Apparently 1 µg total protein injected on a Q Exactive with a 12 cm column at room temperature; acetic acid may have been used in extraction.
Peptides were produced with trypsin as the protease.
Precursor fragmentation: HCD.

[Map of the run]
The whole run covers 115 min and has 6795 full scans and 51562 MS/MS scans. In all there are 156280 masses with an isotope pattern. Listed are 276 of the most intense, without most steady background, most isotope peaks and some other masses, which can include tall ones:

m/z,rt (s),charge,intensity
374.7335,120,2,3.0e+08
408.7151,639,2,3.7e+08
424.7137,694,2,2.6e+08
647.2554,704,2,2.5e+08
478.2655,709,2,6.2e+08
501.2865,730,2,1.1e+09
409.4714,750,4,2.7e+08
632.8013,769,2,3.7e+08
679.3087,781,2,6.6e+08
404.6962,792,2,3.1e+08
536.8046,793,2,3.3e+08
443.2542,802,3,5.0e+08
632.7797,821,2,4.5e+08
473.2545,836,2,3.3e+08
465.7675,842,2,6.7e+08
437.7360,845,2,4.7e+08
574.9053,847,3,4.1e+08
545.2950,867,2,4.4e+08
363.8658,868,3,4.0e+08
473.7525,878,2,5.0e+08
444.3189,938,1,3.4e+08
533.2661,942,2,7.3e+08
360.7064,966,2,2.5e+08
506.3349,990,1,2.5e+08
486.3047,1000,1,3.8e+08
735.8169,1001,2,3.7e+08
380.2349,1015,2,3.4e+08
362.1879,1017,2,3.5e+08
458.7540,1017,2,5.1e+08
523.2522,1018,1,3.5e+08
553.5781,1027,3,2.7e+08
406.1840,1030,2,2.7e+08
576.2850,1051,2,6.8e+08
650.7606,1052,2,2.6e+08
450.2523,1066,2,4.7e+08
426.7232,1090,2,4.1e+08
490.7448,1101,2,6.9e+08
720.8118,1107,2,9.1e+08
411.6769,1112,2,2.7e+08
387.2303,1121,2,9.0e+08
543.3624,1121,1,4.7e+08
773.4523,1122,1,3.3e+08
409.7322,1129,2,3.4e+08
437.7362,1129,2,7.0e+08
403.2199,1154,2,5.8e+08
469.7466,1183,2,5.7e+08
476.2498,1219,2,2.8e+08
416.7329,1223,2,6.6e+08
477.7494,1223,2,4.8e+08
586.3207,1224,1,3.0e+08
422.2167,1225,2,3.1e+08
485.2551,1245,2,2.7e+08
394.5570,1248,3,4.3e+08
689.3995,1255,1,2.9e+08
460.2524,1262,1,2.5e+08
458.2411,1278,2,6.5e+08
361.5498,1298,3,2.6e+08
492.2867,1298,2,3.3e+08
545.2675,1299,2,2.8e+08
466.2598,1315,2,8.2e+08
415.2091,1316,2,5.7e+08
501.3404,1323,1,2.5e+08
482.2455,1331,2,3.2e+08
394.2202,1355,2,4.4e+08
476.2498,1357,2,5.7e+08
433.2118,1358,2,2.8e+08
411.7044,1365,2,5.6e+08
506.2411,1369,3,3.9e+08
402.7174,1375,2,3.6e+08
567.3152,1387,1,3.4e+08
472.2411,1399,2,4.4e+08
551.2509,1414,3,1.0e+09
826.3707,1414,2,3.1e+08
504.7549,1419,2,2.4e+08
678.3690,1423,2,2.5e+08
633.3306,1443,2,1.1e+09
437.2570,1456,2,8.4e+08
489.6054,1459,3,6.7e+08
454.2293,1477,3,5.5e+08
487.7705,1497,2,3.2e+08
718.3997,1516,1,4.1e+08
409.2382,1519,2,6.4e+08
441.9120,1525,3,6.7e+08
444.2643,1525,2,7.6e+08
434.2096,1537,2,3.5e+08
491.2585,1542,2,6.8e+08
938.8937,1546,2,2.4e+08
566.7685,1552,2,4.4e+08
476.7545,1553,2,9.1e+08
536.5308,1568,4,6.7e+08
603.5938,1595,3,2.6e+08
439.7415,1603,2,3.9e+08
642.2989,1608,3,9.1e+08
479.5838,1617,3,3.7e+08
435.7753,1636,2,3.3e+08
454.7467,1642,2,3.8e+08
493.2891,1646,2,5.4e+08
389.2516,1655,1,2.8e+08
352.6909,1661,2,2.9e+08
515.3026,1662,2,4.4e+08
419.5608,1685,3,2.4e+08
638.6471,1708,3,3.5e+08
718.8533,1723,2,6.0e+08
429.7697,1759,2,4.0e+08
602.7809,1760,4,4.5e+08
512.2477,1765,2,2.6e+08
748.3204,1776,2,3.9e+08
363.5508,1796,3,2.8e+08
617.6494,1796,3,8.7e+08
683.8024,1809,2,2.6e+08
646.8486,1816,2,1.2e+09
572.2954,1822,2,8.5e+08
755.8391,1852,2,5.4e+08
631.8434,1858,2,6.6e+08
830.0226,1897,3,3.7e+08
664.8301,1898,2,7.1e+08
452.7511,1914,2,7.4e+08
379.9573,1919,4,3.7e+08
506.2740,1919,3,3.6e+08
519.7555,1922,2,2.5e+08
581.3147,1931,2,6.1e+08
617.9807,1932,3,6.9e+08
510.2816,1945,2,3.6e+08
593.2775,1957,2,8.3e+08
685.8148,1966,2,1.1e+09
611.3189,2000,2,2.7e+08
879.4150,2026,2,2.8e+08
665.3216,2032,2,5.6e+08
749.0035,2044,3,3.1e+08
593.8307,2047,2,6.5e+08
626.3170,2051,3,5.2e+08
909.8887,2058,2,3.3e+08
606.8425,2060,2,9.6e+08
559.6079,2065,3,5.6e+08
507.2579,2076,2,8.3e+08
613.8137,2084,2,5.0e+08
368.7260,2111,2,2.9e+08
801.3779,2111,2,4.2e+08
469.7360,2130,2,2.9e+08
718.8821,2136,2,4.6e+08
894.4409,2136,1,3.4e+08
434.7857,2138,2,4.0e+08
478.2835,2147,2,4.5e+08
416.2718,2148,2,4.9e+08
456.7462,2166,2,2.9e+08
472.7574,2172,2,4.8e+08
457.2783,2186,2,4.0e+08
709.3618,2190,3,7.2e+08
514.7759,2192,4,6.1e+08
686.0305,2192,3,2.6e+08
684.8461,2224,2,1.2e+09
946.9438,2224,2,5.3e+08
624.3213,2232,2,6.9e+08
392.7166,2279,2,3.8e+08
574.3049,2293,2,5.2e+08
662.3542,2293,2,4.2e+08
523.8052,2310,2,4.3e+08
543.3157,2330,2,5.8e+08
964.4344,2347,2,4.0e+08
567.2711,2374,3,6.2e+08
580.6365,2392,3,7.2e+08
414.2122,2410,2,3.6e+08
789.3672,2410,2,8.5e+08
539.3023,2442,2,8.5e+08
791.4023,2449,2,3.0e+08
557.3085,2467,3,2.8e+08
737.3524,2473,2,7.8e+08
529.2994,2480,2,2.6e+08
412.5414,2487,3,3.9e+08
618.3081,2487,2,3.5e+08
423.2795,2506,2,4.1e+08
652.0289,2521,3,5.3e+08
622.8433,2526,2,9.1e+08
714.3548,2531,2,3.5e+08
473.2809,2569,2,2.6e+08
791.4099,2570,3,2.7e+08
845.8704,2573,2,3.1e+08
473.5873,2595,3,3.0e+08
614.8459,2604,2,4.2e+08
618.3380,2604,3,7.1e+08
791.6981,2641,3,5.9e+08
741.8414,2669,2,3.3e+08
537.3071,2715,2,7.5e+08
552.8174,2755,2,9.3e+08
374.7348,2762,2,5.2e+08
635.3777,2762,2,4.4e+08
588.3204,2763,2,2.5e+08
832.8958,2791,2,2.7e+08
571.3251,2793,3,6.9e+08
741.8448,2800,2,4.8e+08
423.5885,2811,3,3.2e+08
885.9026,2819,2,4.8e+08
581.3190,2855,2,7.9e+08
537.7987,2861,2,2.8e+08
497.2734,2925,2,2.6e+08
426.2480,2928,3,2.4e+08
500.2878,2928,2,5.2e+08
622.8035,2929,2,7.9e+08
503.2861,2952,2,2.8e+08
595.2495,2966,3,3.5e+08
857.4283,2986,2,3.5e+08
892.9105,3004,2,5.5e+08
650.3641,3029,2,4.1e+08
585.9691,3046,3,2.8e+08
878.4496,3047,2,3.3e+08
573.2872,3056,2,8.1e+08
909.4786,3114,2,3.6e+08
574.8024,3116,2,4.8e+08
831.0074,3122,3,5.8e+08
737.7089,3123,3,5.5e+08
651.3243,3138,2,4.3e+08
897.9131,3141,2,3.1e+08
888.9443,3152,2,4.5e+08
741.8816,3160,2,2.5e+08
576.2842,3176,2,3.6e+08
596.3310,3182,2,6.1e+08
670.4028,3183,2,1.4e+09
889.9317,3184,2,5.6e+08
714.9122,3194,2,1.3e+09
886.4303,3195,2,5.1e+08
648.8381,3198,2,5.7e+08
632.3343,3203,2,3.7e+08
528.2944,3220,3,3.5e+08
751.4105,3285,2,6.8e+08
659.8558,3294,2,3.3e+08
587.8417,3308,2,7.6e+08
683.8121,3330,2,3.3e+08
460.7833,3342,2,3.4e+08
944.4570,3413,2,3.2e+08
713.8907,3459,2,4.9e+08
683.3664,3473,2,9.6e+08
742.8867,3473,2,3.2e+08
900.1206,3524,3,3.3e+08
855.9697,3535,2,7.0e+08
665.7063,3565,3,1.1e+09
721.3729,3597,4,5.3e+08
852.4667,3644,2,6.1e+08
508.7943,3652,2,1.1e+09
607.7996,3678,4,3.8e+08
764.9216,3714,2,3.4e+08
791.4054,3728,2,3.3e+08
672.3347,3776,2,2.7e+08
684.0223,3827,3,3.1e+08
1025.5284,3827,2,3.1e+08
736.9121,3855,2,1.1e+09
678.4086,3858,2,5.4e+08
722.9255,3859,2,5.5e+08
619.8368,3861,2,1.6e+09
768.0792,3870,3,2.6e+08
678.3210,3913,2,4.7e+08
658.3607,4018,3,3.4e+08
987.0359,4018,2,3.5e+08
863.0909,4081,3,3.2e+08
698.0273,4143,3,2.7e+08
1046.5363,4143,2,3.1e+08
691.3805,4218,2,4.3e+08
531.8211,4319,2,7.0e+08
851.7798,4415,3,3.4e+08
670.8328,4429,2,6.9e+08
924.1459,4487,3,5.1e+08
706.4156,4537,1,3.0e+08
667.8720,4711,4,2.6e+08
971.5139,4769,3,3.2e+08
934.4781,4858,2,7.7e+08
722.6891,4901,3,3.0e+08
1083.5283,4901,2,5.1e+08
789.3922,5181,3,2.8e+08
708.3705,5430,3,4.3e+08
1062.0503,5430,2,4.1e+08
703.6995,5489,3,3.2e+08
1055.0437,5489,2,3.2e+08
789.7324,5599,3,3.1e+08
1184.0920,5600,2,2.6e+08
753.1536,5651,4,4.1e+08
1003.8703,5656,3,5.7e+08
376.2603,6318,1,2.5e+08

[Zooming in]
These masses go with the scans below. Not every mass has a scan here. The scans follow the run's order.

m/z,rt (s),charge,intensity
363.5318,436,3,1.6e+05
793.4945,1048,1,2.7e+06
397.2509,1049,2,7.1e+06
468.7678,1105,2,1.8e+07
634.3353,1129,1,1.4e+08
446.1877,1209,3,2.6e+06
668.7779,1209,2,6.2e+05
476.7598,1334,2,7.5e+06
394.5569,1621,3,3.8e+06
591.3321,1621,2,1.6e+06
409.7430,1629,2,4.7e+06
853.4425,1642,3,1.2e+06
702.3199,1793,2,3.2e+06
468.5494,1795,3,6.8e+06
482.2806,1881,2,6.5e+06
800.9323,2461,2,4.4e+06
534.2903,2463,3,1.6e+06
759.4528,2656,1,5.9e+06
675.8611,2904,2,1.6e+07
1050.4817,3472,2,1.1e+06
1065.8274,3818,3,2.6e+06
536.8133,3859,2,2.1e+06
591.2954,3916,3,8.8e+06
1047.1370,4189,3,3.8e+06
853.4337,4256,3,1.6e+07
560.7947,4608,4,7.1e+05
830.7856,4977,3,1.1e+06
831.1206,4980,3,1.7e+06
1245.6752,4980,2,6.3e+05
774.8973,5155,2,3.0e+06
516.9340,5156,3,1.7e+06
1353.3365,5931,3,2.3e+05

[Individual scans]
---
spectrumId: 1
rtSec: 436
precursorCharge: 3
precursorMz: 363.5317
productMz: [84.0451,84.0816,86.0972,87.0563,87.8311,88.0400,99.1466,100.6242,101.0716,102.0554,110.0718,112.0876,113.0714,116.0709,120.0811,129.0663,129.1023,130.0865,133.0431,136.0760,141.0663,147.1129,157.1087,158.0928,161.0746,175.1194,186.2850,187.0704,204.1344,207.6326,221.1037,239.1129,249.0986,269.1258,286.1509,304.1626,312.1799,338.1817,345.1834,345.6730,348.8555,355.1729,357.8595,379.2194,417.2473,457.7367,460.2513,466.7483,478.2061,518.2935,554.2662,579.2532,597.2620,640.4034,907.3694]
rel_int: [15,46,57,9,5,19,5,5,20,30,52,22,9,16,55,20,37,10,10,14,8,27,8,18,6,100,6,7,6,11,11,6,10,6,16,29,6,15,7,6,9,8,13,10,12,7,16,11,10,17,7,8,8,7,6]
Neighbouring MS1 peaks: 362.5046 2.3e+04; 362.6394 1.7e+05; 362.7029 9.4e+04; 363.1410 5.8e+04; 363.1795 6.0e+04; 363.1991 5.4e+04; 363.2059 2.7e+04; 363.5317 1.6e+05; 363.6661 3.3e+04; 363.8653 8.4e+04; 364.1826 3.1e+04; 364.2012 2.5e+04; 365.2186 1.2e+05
Assigned peaks: 175.1194 y1 +R, 304.1626 y2 +E, 417.2473 y3 +L, 518.2935 y4 +T, 466.7483 y7++ +REE, 157.1087 b2++ +RR, 286.1509 b4++ +EE, 457.7367 b7++ +TLE, 158.0928 y1-NH3, 554.2662 b4-NH3, 357.8595 prec-NH3+++, 84.0451 imm E-H2O, 86.0972 imm L/I, 102.0554 imm E, 112.0876 imm R-NH3
Peptide matches:
- RREETLER | 99%

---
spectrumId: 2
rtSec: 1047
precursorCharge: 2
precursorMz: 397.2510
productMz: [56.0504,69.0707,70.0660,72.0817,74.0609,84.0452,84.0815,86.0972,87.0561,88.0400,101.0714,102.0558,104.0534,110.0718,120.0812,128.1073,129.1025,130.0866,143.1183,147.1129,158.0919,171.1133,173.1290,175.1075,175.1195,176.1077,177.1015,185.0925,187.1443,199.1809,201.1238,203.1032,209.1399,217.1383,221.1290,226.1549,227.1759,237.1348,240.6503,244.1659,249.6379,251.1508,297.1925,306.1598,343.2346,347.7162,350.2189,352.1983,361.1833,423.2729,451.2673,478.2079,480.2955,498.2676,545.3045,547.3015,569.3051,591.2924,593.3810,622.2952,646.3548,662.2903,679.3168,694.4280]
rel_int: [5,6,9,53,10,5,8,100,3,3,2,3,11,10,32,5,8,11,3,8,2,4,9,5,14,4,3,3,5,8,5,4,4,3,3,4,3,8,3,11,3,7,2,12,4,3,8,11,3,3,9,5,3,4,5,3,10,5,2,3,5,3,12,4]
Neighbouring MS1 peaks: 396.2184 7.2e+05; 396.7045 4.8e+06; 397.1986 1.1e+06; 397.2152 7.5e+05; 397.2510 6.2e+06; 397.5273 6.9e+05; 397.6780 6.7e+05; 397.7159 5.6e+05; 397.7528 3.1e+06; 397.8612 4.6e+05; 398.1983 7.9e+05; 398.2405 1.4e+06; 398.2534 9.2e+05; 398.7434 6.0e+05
Assigned peaks: 147.1129 y1 +K, 244.1659 y2 +P, 343.2346 y3 +V, 480.2955 y4 +H, 240.6503 y4++, 593.3810 y5 +I, 297.1925 y5++, 694.4280 y6 +T, 347.7162 y6++, 201.1238 b2 +VT, 451.2673 b4 +IH, 129.1025 y1-H2O, 130.0866 y1-NH3, 226.1549 y2-H2O, 173.1290 a2, 423.2729 a4, 209.1399 int(HV-CO), 237.1348 int(HV), 251.1508 int(IH), 350.2189 int(IHV), 352.1983 int(TIH), 70.0660 imm P, 72.0817 imm V, 74.0609 imm T, 84.0815 imm K-NH3, 86.0972 imm L/I, 110.0718 imm H
Peptide matches:
- VTIHVPK | 99%

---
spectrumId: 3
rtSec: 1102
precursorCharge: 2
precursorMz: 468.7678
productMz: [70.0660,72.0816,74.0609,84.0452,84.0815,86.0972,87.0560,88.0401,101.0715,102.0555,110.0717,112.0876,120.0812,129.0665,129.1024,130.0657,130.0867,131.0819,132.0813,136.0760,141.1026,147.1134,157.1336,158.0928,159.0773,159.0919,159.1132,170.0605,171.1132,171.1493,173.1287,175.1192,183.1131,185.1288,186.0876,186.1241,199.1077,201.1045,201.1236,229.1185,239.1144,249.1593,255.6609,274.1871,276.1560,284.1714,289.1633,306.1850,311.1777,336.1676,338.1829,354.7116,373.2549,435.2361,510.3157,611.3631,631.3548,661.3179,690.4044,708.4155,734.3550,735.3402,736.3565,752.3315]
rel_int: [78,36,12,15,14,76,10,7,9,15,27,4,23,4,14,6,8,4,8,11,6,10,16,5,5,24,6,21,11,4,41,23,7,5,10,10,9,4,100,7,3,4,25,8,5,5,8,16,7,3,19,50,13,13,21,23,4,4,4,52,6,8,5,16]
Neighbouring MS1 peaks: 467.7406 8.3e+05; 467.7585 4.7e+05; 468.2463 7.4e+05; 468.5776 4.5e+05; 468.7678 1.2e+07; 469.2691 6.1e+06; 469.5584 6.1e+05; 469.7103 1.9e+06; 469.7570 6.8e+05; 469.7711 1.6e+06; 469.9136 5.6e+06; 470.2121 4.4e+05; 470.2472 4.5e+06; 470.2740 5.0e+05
Assigned peaks: 175.1192 y1 +R, 274.1871 y2 +V, 373.2549 y3 +V, 510.3157 y4 +H, 255.6609 y4++, 611.3631 y5 +T, 306.1850 y5++, 708.4155 y6 +P, 354.7116 y6++, 229.1185 b2 +DL, 158.0928 y1-NH3, 690.4044 y6-H2O, 88.0401 a1, 201.1236 a2, 171.1132 int(PT-CO), 199.1077 int(PT), 239.1144 int(TH), 336.1676 int(PTH), 338.1829 int(THV), 435.2361 int(PTHV), 70.0660 imm P, 72.0816 imm V, 74.0609 imm T, 86.0972 imm L/I, 110.0717 imm H, 112.0876 imm R-NH3
Peptide matches:
- DLPTHVVR | 99%

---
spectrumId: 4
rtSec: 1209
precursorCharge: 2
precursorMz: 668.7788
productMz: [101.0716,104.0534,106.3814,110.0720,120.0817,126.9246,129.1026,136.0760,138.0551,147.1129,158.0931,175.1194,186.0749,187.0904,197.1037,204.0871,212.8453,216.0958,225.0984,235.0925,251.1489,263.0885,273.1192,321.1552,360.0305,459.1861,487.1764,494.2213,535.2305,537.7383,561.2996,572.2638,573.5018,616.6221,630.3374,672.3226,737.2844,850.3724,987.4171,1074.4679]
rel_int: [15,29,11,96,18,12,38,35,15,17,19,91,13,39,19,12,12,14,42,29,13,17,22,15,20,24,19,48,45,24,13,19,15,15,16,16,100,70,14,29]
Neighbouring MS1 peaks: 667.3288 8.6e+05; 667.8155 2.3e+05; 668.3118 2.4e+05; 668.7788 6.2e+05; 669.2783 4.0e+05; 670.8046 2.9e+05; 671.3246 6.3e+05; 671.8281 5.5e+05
Assigned peaks: 175.1194 y1 +R, 535.2305 y4 +NMD, 737.2844 y6 +SD, 850.3724 y7 +L, 987.4171 y8 +H, 494.2213 y8++, 1074.4679 y9 +S, 537.7383 y9++, 263.0885 b2 +MM, 487.1764 b4 +SH, 158.0931 y1-NH3, 273.1192 y2-NH3, 235.0925 a2, 459.1861 a4, 197.1037 int(SH-CO), 225.0984 int(SH), 251.1489 int(HL), 104.0534 imm M, 110.0720 imm H
Peptide matches:
- MMSHLSDNMDR | 99%

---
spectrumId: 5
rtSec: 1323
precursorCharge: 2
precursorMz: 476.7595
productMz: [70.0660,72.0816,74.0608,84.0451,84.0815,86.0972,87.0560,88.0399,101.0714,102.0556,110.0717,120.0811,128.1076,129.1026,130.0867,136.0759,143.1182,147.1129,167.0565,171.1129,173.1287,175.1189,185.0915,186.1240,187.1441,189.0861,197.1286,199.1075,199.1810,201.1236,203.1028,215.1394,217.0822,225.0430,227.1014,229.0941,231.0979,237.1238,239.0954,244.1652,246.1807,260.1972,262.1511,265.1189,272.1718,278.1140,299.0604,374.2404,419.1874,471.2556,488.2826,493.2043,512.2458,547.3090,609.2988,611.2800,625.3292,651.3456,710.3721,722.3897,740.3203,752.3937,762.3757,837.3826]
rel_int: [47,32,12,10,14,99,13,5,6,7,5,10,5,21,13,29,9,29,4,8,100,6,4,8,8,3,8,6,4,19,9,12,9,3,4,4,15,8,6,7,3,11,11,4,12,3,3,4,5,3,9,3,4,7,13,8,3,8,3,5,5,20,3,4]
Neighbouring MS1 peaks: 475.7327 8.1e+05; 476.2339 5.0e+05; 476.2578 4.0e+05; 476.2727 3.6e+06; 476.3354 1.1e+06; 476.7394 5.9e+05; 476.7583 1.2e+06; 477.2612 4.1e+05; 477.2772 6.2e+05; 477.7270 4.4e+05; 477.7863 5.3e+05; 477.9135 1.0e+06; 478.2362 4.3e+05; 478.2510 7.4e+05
Assigned peaks: 147.1129 y1 +K, 260.1972 y2 +L, 374.2404 y3 +N, 488.2826 y4 +N, 651.3456 y5 +Y, 752.3937 y6 +T, 201.1236 b2 +SL, 129.1026 y1-H2O, 130.0867 y1-NH3, 471.2556 y4-NH3, 173.1287 a2, 187.1441 int(LT-CO), 197.1286 int(LT-H2O), 215.1394 int(LT), 229.0941 int(NN), 237.1238 int(TY-CO), 265.1189 int(TY), 278.1140 int(YN), 493.2043 int(TYNN), 74.0608 imm T, 84.0815 imm K-NH3, 86.0972 imm L/I, 87.0560 imm N, 136.0759 imm Y
Peptide matches:
- SLTYNNLK | 99%

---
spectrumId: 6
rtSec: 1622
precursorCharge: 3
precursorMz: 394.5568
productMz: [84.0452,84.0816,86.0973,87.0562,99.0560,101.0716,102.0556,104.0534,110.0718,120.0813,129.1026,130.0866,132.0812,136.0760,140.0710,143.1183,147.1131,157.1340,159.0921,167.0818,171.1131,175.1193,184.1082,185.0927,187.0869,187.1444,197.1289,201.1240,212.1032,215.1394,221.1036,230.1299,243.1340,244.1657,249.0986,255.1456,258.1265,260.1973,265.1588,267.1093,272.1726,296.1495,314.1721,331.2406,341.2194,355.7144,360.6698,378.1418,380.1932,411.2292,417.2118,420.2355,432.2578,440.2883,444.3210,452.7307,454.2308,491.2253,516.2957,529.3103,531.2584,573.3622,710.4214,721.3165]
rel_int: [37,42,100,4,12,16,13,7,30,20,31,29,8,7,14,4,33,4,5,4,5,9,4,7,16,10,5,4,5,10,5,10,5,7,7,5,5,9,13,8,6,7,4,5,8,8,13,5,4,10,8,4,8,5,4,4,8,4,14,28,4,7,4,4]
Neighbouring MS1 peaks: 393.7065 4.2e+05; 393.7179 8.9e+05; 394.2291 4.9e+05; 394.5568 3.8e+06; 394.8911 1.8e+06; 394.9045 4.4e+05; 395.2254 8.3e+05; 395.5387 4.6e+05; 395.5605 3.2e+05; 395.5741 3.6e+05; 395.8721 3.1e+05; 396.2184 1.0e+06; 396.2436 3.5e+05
Assigned peaks: 147.1131 y1 +K, 260.1973 y2 +L, 444.3210 y4 +LA, 573.3622 y5 +E, 710.4214 y6 +H, 355.7144 y6++, 420.2355 y7++ +E, 129.1026 y1-H2O, 130.0866 y1-NH3, 411.2292 y7-H2O++, 212.1032 b2-H2O, 454.2308 b4-H2O, 296.1495 b5-H2O++, 721.3165 b6-NH3, 360.6698 b6-H2O++, 417.2118 b7-H2O++, 452.7307 b8-H2O++, 101.0716 a1, 187.1444 int(TI-CO), 197.1289 int(TI-H2O), 215.1394 int(TI), 243.1340 int(IE), 249.0986 int(EH-H2O), 267.1093 int(EH), 314.1721 int(ELA), 380.1932 int(IEH), 84.0452 imm E-H2O, 84.0816 imm K-NH3, 86.0973 imm L/I, 102.0556 imm E, 110.0718 imm H
Peptide matches:
- QTIEHELALK | 99%

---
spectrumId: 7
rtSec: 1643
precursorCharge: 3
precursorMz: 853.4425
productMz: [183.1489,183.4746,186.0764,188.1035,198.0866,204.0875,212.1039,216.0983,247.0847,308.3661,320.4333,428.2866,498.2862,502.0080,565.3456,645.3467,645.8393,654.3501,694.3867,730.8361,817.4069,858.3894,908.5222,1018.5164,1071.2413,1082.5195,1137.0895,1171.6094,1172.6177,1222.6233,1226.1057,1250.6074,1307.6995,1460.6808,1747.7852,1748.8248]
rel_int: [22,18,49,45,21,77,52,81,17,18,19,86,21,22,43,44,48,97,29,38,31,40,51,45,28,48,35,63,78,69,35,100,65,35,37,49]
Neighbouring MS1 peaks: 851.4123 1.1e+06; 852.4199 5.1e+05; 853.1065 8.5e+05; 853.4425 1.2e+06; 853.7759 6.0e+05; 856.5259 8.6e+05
Assigned peaks: 428.2866 y4, 565.3456 y5 +H, 694.3867 y6 +E, 908.5222 y8 +TI, 498.2862 y9++ +S, 1307.6995 y12 +PNT, 654.3501 y12++, 1171.6094 y23++, 216.0983 b2 +NT, 1082.5195 b11, 1250.6074 b13 +PA, 645.3467 y12-H2O++, 645.8393 y12-NH3++, 198.0866 b2-H2O, 188.1035 a2, 1222.6233 a13, 212.1039 int(PN)
Peptide matches:
- NTAGTERPPASPAPNTSTIEHPLAK isolated at M+1 | 90%

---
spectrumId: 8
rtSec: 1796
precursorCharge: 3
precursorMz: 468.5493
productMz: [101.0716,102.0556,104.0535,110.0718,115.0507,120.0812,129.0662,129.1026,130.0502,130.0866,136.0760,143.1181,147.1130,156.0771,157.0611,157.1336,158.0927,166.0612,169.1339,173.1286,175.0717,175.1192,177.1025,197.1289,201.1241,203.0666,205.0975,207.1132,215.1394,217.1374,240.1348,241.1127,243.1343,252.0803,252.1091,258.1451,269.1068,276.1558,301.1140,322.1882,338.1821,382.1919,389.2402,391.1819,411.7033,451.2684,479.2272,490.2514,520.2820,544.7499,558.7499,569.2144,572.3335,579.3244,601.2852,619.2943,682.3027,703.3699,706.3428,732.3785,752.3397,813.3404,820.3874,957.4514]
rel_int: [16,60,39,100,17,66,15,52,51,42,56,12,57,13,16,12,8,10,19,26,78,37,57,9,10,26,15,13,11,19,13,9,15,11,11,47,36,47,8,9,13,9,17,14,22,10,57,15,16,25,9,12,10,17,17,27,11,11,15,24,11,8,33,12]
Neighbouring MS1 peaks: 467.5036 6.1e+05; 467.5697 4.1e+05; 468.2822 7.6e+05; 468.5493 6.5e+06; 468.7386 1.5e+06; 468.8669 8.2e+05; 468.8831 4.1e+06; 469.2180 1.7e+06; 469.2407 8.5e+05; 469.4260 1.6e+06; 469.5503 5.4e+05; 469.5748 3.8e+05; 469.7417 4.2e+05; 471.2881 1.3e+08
Assigned peaks: 147.1130 y1 +K, 276.1558 y2 +E, 389.2402 y3 +L, 520.2820 y4 +M, 706.3428 y6 +GE, 820.3874 y7 +N, 957.4514 y8 +H, 479.2272 y8++, 544.7499 y9++ +M, 601.2852 y10++ +L, 203.0666 b2 +DS, 129.1026 y1-H2O, 130.0866 y1-NH3, 258.1451 y2-H2O, 175.0717 a2, 301.1140 int(NGE), 382.1919 int(LMH), 102.0556 imm E, 104.0535 imm M, 110.0718 imm H
Peptide matches:
- DSLMHNGEMLEK | 99%

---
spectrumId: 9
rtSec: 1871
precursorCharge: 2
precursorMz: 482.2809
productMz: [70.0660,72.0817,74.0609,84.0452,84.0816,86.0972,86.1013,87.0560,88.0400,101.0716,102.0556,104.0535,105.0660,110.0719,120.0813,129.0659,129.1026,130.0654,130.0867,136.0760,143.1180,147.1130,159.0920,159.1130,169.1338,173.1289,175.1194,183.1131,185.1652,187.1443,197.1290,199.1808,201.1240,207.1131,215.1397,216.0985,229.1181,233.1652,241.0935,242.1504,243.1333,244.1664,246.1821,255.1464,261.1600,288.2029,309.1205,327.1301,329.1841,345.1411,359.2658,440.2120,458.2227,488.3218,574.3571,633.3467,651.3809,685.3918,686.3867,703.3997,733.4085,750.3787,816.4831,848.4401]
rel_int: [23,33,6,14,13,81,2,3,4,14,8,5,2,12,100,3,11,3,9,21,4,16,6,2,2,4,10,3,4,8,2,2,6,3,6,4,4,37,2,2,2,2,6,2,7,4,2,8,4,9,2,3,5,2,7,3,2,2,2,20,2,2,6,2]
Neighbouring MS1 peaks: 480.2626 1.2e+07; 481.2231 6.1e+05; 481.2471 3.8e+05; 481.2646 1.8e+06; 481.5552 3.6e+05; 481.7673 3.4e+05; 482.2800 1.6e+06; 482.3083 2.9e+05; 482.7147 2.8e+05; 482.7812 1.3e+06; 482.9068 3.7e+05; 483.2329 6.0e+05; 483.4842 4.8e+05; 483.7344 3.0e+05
Assigned peaks: 147.1130 y1 +K, 246.1821 y2 +V, 359.2658 y3 +I, 244.1664 y4++ +Q, 574.3571 y5 +S, 703.3997 y6 +E, 816.4831 y7 +L, 261.1600 b2 +FL, 129.1026 y1-H2O, 130.0867 y1-NH3, 685.3918 y6-H2O, 233.1652 a2, 215.1397 int(LE-CO), 216.0985 int(SQ), 242.1504 int(QI), 243.1333 int(LE), 327.1301 int(ESQ-H2O), 329.1841 int(SQI), 345.1411 int(ESQ), 458.2227 int(LESQ), 72.0817 imm V, 84.0452 imm E-H2O, 84.0816 imm K-NH3, 86.0972 imm L/I, 101.0716 imm Q, 102.0556 imm E, 120.0813 imm F
Peptide matches:
- FLESQIVK | 99%

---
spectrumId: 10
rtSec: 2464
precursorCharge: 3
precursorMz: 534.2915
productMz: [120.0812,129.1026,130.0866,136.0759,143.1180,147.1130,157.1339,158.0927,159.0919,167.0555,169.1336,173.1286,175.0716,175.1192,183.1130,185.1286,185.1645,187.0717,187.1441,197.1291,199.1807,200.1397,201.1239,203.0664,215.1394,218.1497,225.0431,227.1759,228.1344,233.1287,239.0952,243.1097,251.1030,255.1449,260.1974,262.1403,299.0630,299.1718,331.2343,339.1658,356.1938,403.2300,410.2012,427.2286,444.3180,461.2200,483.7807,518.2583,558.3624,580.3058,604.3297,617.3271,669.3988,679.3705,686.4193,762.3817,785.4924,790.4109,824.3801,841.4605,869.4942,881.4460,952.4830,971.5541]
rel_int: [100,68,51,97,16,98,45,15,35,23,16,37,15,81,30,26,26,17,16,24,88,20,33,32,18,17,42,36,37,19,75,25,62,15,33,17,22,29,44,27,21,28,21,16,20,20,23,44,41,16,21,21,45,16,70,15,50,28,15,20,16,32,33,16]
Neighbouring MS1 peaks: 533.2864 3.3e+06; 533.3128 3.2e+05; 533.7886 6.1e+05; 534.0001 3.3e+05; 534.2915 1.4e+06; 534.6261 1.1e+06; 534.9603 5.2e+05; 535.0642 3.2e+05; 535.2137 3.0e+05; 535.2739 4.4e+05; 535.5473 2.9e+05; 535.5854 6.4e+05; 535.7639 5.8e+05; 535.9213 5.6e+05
Assigned peaks: 147.1130 y1 +K, 260.1974 y2 +I, 331.2343 y3 +A, 444.3180 y4 +L, 558.3624 y5 +N, 686.4193 y6 +Q, 785.4924 y7 +V, 971.5541 y9 +GE, 227.1759 b2 +LL, 129.1026 y1-H2O, 130.0866 y1-NH3, 669.3988 y6-NH3, 199.1807 a2, 299.1718 int(NLA), 356.1938 int(QNL), 427.2286 int(QNLA)
Peptide matches:
- LLSDSNGEVQNLAIK | 99%

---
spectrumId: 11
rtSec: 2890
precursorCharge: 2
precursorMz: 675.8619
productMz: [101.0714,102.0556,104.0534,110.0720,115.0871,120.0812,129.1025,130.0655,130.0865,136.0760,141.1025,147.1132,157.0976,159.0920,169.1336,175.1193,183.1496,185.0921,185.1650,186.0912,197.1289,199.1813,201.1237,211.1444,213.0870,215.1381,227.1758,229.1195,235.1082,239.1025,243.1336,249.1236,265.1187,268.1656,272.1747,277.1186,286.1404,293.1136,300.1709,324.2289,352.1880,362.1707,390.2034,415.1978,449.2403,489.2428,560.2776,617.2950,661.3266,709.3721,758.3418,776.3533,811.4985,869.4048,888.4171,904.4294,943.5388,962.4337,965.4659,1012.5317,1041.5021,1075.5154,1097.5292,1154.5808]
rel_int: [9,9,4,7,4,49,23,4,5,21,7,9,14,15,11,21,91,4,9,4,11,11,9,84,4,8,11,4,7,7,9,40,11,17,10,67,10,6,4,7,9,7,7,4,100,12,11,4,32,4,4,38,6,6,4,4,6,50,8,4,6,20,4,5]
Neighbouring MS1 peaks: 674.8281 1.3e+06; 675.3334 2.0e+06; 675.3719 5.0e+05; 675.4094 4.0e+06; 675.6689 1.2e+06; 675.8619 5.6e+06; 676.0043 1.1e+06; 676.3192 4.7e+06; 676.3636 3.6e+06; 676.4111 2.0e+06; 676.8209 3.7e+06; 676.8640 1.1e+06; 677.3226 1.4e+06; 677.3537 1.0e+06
Assigned peaks: no assignments
Peptide matches: unidentified

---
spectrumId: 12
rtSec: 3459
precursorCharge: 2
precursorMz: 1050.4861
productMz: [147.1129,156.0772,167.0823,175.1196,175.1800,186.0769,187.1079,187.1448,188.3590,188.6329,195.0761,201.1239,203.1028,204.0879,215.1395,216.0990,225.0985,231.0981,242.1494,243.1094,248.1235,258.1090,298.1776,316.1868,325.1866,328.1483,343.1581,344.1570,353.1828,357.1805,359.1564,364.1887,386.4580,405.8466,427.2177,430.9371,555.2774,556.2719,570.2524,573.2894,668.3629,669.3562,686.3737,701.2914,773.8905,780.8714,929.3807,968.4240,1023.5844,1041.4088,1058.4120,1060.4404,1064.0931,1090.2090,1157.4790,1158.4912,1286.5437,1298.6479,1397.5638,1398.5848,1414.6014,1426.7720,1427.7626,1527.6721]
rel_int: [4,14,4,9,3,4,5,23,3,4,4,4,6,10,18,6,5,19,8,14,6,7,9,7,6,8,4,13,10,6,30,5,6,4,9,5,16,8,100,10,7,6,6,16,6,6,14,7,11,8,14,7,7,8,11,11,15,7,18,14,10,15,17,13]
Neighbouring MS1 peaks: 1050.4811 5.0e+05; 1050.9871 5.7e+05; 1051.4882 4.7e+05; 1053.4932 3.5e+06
Assigned peaks: 156.0772 y1 +H, 243.1094 y2 +S, 344.1570 y3 +T, 570.2524 y5 +PE, 701.2914 y6 +M, 929.3807 y8 +NN, 1286.5437 y11 +EVE, 1414.6014 y12 +Q, 1527.6721 y13 +I, 215.1395 b2 +TI, 316.1868 b3 +T, 573.2894 b5 +EQ, 686.3737 b6 +I, 225.0985 y2-H2O, 1397.5638 y12-NH3, 298.1776 b3-H2O, 427.2177 b4-H2O, 555.2774 b5-H2O, 668.3629 b6-H2O, 187.1448 a2, 203.1028 int(TE-CO), 231.0981 int(TE), 242.1494 int(QI), 258.1090 int(EQ), 328.1483 int(PET), 357.1805 int(QEV), 359.1564 int(TEQ)
Peptide matches:
- TITEQIQEVENNMPETSH | 99%

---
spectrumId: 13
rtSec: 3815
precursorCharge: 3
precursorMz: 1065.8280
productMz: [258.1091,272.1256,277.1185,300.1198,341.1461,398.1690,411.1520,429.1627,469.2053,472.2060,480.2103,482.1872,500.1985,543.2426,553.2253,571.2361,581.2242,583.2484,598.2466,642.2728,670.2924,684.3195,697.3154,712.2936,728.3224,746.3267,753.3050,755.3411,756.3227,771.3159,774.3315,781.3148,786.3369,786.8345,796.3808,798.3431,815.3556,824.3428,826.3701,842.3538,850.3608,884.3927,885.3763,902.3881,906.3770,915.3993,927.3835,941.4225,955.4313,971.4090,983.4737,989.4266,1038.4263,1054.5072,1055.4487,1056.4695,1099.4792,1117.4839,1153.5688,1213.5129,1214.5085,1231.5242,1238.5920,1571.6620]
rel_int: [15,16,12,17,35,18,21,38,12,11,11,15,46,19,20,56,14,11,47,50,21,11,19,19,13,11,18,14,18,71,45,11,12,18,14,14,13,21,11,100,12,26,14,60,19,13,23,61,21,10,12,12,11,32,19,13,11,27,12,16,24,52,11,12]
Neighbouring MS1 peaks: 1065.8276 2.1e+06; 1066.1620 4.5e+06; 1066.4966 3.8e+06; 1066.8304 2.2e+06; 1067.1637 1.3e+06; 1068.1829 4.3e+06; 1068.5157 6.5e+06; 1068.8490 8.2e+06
Assigned peaks: 277.1185 b2 +EF, 774.3315 b7, 902.3881 b8 +Q, 989.4266 b9 +S, 1117.4839 b10 +Q, 1231.5242 b11 +N, 1571.6620 b14 +PNE, 941.4225 y10-H2O, 756.3227 b7-H2O, 971.4090 b9-H2O, 1099.4792 b10-H2O, 1213.5129 b11-H2O, 1214.5085 b11-NH3, 258.1091 int(EGA), 272.1256 int(EAA), 300.1198 int(PDS), 341.1461 int(PNE), 398.1690 int(PNEG), 429.1627 int(PDSE), 469.2053 int(PNEGA), 500.1985 int(PDSEA), 571.2361 int(PDSEAA), 598.2466 int(PNEGAE)
Peptide matches:
- EFEDGPVQSQNPNEGAEVVIPDSEAAAEAVP | 90%

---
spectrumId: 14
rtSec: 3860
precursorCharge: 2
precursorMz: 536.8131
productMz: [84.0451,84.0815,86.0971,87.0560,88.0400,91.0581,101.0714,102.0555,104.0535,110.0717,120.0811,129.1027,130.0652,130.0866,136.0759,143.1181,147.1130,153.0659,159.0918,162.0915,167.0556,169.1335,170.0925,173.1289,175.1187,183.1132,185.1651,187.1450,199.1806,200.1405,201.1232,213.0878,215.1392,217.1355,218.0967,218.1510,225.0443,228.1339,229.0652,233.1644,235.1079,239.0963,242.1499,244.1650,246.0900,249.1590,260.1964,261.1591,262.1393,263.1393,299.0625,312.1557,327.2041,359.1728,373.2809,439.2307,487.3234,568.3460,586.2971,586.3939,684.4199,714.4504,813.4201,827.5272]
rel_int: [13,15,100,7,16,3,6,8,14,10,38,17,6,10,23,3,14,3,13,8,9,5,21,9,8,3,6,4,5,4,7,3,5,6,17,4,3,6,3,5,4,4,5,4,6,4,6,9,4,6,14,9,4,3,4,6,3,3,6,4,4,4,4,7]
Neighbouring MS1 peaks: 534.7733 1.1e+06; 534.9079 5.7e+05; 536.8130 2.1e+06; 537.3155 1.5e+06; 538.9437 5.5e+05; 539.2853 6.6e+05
Assigned peaks: 147.1130 y1 +K, 260.1964 y2 +L, 373.2809 y3 +I, 487.3234 y4 +N, 244.1650 y4++, 586.3939 y5 +V, 714.4504 y6 +Q, 827.5272 y7 +L, 246.0900 b2 +NM, 359.1728 b3 +L, 586.2971 b5 +QV, 813.4201 b7 +NI, 129.1027 y1-H2O, 130.0866 y1-NH3, 229.0652 b2-NH3, 87.0560 a1, 218.0967 a2, 327.2041 int(VNI), 84.0451 imm Q-NH3, 84.0815 imm K-NH3, 86.0971 imm L/I, 101.0714 imm Q, 104.0535 imm M
Peptide matches:
- NMLQVNILK | 99%

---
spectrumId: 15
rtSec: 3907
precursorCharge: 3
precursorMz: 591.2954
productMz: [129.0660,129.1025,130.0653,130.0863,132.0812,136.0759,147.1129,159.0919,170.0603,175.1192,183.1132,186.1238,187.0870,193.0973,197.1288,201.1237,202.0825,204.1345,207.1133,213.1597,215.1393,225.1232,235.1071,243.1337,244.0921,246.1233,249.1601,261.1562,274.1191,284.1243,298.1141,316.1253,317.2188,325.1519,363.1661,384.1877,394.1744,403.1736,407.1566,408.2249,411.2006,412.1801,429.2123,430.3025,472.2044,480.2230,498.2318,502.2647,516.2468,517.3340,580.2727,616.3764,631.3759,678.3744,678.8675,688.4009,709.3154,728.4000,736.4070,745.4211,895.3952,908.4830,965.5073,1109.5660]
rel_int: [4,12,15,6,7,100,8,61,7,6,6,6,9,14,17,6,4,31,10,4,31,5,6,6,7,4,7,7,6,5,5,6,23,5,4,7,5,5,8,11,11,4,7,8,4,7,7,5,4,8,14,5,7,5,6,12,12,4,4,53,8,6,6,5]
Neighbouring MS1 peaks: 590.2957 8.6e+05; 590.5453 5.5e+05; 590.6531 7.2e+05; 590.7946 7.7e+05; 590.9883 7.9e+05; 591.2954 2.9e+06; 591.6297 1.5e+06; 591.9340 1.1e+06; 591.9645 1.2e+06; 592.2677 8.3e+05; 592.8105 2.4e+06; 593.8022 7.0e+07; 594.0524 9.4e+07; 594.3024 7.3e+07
Assigned peaks: 147.1129 y1 +K, 204.1345 y2 +G, 317.2188 y3 +L, 430.3025 y4 +L, 517.3340 y5 +S, 631.3759 y6 +N, 688.4009 y7 +G, 745.4211 y8 +G, 908.4830 y9 +Y, 965.5073 y10 +G, 1109.5660 y12 +GS, 243.1337 b2 +EI, 429.2123 b3 +W, 516.2468 b4 +S, 129.1025 y1-H2O, 130.0863 y1-NH3, 186.1238 y2-H2O, 728.4000 y8-NH3, 225.1232 b2-H2O, 411.2006 b3-H2O, 498.2318 b4-H2O, 215.1393 a2, 183.1132 int(SL-H2O), 201.1237 int(SL), 202.0825 int(NS), 207.1133 int(SF-CO), 235.1071 int(SF), 246.1233 int(WS-CO), 274.1191 int(WS), 316.1253 int(GGNS), 136.0759 imm Y, 159.0919 imm W
Peptide matches:
- EIWSFGSGYGGNSLLGK | 50%
- EIWSFGSGYGGNSILGK | 50%
I/L variants: identical fragment masses.

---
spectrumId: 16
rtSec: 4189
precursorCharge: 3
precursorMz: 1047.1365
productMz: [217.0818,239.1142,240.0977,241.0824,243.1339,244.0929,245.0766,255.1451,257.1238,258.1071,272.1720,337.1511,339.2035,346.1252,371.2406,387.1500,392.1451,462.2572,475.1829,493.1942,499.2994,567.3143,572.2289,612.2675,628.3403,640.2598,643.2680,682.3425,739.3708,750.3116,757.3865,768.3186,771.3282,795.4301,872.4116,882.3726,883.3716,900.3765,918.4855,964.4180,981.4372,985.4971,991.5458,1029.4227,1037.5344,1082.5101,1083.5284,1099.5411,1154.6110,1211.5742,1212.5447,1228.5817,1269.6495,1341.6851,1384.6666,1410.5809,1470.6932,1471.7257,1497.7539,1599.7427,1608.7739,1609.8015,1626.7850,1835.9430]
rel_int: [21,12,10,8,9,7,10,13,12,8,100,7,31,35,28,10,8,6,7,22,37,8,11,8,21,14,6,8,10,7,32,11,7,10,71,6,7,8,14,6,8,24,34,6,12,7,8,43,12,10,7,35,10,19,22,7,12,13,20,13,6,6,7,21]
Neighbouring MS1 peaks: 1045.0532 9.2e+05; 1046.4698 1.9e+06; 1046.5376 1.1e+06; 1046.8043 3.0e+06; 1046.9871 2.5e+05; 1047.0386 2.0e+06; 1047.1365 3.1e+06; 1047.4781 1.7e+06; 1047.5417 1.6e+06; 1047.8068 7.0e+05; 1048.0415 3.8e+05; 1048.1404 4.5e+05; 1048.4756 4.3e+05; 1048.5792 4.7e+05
Assigned peaks: 272.1720 y2 +PR, 371.2406 y3 +V, 499.2994 y5 +GA, 628.3403 y6 +E, 757.3865 y7 +E, 872.4116 y8 +D, 985.4971 y9 +L, 1099.5411 y10 +N, 1228.5817 y11 +E, 1470.6932 y13 +EL, 1599.7427 y14 +E, 217.0818 b2 +TD, 346.1252 b3 +E, 493.1942 b4 +F, 640.2598 b5 +F, 768.3186 b6 +Q, 882.3726 b8 +GG, 981.4372 b9 +V, 1410.5809 b13, 255.1451 y2-NH3, 739.3708 y7-H2O, 1082.5101 y10-NH3, 475.1829 b4-H2O, 750.3116 b6-H2O, 612.2675 a5, 240.0977 int(QE-H2O), 243.1339 int(EL), 244.0929 int(DQ), 245.0766 int(DE), 258.1071 int(QE), 387.1500 int(QEE), 392.1451 int(DEF), 883.3716 b8 isotope
Peptide matches:
- TDEFFQGGVDDQAQEELENLDEEGAVPR isolated at M+2 | 98%

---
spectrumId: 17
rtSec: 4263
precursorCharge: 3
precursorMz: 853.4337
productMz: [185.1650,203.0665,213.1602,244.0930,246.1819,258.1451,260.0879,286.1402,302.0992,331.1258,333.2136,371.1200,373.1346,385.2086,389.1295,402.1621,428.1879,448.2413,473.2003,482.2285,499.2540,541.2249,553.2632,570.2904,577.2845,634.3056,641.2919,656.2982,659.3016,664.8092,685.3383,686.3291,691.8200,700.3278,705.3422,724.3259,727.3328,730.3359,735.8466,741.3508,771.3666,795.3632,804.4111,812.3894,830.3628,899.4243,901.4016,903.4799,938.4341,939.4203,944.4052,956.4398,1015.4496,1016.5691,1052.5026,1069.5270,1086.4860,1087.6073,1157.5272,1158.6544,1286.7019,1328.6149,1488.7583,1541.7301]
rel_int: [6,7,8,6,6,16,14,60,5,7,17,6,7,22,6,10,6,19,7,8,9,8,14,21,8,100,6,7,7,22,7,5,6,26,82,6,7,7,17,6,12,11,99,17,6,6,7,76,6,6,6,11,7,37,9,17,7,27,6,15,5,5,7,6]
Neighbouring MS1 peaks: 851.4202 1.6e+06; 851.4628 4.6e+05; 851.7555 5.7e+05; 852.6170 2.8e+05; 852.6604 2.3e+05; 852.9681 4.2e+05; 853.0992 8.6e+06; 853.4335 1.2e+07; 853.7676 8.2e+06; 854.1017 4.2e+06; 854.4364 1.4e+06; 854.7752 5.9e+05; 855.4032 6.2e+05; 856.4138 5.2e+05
Assigned peaks: no assignments
Peptide matches: unidentified

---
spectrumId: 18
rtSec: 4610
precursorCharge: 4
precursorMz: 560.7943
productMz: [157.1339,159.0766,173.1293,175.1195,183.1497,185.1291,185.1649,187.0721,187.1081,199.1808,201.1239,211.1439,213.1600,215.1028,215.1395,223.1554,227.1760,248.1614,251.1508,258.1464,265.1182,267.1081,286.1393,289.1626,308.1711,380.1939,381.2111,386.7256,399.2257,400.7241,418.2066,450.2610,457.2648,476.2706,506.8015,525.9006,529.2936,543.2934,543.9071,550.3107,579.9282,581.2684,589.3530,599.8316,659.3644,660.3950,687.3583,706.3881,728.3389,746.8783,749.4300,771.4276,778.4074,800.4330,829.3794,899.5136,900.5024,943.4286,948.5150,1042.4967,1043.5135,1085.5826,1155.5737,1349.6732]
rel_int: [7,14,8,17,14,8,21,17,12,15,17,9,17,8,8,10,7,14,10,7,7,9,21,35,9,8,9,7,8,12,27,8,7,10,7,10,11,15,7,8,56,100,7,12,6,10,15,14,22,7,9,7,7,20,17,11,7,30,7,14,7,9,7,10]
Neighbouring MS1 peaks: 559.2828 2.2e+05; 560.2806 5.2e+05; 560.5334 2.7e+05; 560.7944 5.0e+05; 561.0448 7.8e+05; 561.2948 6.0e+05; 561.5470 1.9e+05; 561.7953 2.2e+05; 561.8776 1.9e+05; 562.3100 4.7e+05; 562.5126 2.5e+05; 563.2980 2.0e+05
Assigned peaks: 175.1195 y1 +R, 289.1626 y2 +N, 418.2066 y3 +E, 581.2684 y4 +Y, 728.3389 y5 +F, 829.3794 y6 +T, 943.4286 y7 +N, 1042.4967 y8 +V, 1155.5737 y9 +L, 1349.6732 y11 +GH, 187.0721 b2 +AD, 286.1393 b3 +V, 399.2257 b4 +L, 778.4074 b7 +LEH, 948.5150 b9 +IG, 1085.5826 b10 +H, 543.2934 b10++, 599.8316 b11++ +L, 706.3881 b13++ +VN, 381.2111 b4-H2O, 159.0766 a2, 258.1464 a3, 185.1649 int(VL-CO), 187.1081 int(DV-CO), 199.1808 int(LL-CO), 213.1600 int(VL), 215.1028 int(DV), 223.1554 int(HI-CO), 227.1760 int(LL), 251.1508 int(HI), 267.1081 int(EH), 308.1711 int(HIG), 380.1939 int(LEH)
Peptide matches:
- ADVLLEHIGHLVNTFYENR | 99%

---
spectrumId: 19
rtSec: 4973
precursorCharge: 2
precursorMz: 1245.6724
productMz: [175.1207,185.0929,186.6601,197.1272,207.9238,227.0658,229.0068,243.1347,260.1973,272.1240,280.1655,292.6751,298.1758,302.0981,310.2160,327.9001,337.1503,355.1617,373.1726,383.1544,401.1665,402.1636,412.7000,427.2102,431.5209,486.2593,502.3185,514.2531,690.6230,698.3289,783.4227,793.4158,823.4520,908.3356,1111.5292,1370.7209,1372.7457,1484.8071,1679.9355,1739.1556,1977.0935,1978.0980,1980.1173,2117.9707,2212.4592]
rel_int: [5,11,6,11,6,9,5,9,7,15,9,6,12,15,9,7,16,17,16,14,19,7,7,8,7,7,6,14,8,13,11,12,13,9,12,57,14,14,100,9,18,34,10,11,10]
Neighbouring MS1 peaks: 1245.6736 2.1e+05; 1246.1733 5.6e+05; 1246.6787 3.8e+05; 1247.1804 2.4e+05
Assigned peaks: 260.1973 y2 +LK, 502.3185 y4 +EI, 823.4520 y7 +TGY, 1370.7209 y12, 1679.9355 y15 +PVL, 1977.0935 y18 +PSI, 302.0981 b3 +EDG, 401.1665 b4 +V, 514.2531 b5 +L, 698.3289 b7 +PS, 783.4227 y14-NH3++, 227.0658 b2-H2O, 383.1544 b4-H2O, 793.4158 b8-H2O, 373.1726 a4, 486.2593 a5, 185.0929 int(PS), 197.1272 int(PV), 243.1347 int(EI), 272.1240 int(DGV), 280.1655 int(LPS-H2O), 298.1758 int(LPS), 1978.0980 y18 isotope
Peptide matches:
- EDGVLPSIPVLPVSYTTGYEILK | 90%

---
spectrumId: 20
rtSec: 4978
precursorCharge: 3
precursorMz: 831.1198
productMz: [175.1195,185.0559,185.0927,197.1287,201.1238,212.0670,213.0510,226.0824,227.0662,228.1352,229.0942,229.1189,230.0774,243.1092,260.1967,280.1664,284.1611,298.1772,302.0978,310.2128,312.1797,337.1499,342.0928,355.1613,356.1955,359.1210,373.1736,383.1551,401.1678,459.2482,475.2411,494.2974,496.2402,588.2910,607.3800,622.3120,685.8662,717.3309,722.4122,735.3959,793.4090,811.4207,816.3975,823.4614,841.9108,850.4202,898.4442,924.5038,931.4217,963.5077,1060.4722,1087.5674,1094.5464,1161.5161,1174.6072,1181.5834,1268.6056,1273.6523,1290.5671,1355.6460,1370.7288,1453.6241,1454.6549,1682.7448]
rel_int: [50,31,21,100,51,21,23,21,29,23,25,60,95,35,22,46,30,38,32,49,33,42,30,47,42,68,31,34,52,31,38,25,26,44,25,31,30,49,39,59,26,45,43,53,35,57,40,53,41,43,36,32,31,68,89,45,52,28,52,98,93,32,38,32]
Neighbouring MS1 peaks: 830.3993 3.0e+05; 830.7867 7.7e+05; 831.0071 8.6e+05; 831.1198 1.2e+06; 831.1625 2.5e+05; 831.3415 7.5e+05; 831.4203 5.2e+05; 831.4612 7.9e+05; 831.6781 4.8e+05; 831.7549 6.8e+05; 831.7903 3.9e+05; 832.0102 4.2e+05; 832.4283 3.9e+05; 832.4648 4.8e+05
Assigned peaks: 260.1967 y2 +LK, 722.4122 y6, 823.4614 y7 +T, 924.5038 y8 +T, 1087.5674 y9 +Y, 1174.6072 y10 +S, 1273.6523 y11 +V, 1370.7288 y12 +P, 685.8662 y12++, 302.0978 b3 +EDG, 401.1678 b4 +V, 811.4207 b8, 227.0662 b2-H2O, 383.1551 b4-H2O, 496.2402 b5-H2O, 793.4090 b8-H2O, 373.1736 a4, 280.1664 int(LPS-H2O), 284.1611 int(PVS), 298.1772 int(LPS), 310.2128 int(VLP), 494.2974 int(PSIPV), 607.3800 int(PSIPVL)
Peptide matches:
- EDGVLPSIPVLPVSYTTGYEILK isolated at M+1 | 99%

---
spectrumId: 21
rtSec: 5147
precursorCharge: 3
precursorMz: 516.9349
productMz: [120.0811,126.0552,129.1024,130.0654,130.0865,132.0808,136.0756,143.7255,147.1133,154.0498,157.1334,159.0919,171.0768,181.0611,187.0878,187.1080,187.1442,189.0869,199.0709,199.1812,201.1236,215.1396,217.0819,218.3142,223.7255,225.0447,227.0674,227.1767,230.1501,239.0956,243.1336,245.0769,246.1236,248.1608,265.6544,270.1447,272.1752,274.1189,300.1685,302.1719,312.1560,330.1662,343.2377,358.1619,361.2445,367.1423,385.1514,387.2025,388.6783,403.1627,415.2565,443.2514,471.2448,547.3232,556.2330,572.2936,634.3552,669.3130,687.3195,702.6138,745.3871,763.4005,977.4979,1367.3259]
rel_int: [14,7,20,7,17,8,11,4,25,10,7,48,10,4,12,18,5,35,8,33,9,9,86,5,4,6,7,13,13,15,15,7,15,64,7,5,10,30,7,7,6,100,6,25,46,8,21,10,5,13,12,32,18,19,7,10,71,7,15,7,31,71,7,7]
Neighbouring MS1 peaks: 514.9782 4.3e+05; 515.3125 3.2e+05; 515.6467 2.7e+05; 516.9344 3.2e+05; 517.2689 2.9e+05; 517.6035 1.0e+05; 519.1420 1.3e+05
Assigned peaks: 147.1133 y1 +K, 248.1608 y2 +T, 361.2445 y3 +L, 547.3232 y4 +W, 634.3552 y5 +S, 763.4005 y6 +E, 977.4979 y8 +DV, 217.0819 b2 +SE, 330.1662 b3 +L, 443.2514 b4 +I, 572.2936 b5 +E, 687.3195 b6 +D, 129.1024 y1-H2O, 130.0865 y1-NH3, 230.1501 y2-H2O, 343.2377 y3-H2O, 265.6544 y4-NH3++, 745.3871 y6-H2O, 199.0709 b2-H2O, 312.1560 b3-H2O, 669.3130 b6-H2O, 189.0869 a2, 302.1719 a3, 415.2565 a4, 187.1442 int(LT-CO), 199.1812 int(LI-CO), 215.1396 int(LT), 227.0674 int(ED-H2O), 227.1767 int(LI), 243.1336 int(EL), 245.0769 int(ED), 246.1236 int(SW-CO), 272.1752 int(WL-CO), 274.1189 int(SW), 300.1685 int(WL), 358.1619 int(IED), 385.1514 int(ESW-H2O), 387.2025 int(SWL), 403.1627 int(ESW), 471.2448 int(LIED), 159.0919 imm W
Peptide matches:
- SELIEDVESWLTK | 99%

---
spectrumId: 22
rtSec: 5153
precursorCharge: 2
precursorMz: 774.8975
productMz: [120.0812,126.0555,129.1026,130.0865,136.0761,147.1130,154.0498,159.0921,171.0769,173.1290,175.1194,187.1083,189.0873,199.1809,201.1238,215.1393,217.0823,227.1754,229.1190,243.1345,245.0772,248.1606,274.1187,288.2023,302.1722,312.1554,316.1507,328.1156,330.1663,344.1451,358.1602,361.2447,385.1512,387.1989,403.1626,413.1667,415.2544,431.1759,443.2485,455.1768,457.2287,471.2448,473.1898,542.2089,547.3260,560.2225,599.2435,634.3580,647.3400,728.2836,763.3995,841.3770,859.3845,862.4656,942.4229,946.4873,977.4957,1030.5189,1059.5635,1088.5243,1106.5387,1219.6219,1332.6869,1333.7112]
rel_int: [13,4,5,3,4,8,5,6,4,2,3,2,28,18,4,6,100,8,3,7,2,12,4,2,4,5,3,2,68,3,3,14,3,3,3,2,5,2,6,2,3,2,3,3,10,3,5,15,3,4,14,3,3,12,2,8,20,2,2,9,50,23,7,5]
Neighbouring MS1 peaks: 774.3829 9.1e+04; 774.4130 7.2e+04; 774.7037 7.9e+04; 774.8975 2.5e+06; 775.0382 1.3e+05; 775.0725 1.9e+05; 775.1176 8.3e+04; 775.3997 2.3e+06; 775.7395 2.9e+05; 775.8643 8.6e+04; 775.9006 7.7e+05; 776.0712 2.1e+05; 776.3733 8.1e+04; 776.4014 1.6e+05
Same neutral mass as scan 21, in a different charge state and at about the same time. Recurring here: that scan's b4, y1, y2, y3, y4, y5, y6 and y8.
Assigned peaks: 147.1130 y1 +K, 248.1606 y2 +T, 361.2447 y3 +L, 547.3260 y4 +W, 634.3580 y5 +S, 763.3995 y6 +E, 862.4656 y7 +V, 977.4957 y8 +D, 1106.5387 y9 +E, 1219.6219 y10 +I, 217.0823 b2 +SE, 330.1663 b3 +L, 443.2485 b4 +I, 129.1026 y1-H2O, 130.0865 y1-NH3, 1088.5243 y9-H2O, 312.1554 b3-H2O, 189.0873 a2, 302.1722 a3, 415.2544 a4, 199.1809 int(LI-CO), 201.1238 int(VE-CO), 215.1393 int(LT), 227.1754 int(LI), 229.1190 int(VE), 243.1345 int(EL), 245.0772 int(ED), 274.1187 int(SW), 316.1507 int(VES), 344.1451 int(EDV), 358.1602 int(IED), 385.1512 int(ESW-H2O), 403.1626 int(ESW), 431.1759 int(DVES), 457.2287 int(IEDV), 471.2448 int(LIED), 473.1898 int(EDVE), 159.0921 imm W
Peptide matches:
- SELIEDVESWLTK | 99%
Looks chimeric with: IPTVFSAEGQFSLGLEETELR (3+, m/z 775.07): 175.1194 y1, 288.2023 y2, 647.3400 y5, 946.4873 y8, 1030.5189 b10, 1059.5635 y9

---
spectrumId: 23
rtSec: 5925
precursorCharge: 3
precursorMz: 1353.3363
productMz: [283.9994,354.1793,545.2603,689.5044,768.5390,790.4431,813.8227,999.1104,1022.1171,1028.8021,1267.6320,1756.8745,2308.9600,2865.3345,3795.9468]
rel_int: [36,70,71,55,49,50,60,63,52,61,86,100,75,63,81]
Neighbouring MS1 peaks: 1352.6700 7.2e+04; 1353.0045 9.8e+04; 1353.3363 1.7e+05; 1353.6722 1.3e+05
Assigned peaks: 1267.6320 y10, 545.2603 b5, 1756.8745 b15, 354.1793 int(PQQ)
Peptide matches:
- STENLPQQILDFLQESNEFNSIQLAQQWNLDHQK isolated at M+2 | 45%

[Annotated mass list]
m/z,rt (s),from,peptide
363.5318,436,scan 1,RREETLER
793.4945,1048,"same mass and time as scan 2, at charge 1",VTIHVPK
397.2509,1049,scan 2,VTIHVPK
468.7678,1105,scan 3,DLPTHVVR
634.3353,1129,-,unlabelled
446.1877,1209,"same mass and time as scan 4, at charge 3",MMSHLSDNMDR
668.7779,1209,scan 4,MMSHLSDNMDR
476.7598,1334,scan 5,SLTYNNLK
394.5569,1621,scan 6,QTIEHELALK
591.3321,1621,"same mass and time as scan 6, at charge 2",QTIEHELALK
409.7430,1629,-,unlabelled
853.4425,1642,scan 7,NTAGTERPPASPAPNTSTIEHPLAK isolated at M+1
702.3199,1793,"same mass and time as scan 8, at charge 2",DSLMHNGEMLEK
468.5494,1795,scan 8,DSLMHNGEMLEK
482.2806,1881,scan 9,FLESQIVK
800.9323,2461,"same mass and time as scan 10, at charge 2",LLSDSNGEVQNLAIK
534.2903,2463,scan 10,LLSDSNGEVQNLAIK
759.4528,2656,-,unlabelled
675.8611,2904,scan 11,unlabelled
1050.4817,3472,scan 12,TITEQIQEVENNMPETSH
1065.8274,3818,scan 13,EFEDGPVQSQNPNEGAEVVIPDSEAAAEAVP
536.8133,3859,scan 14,NMLQVNILK
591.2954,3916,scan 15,EIWSFGSGYGGNSLLGK (I or L uncertain)
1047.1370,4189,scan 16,TDEFFQGGVDDQAQEELENLDEEGAVPR isolated at M+2
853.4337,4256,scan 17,unlabelled
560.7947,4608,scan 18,ADVLLEHIGHLVNTFYENR
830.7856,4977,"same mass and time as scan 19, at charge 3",EDGVLPSIPVLPVSYTTGYEILK
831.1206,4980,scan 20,EDGVLPSIPVLPVSYTTGYEILK isolated at M+1
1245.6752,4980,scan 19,EDGVLPSIPVLPVSYTTGYEILK
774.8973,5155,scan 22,SELIEDVESWLTK
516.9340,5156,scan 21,SELIEDVESWLTK
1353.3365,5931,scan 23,STENLPQQILDFLQESNEFNSIQLAQQWNLDHQK isolated at M+2 (only a guess)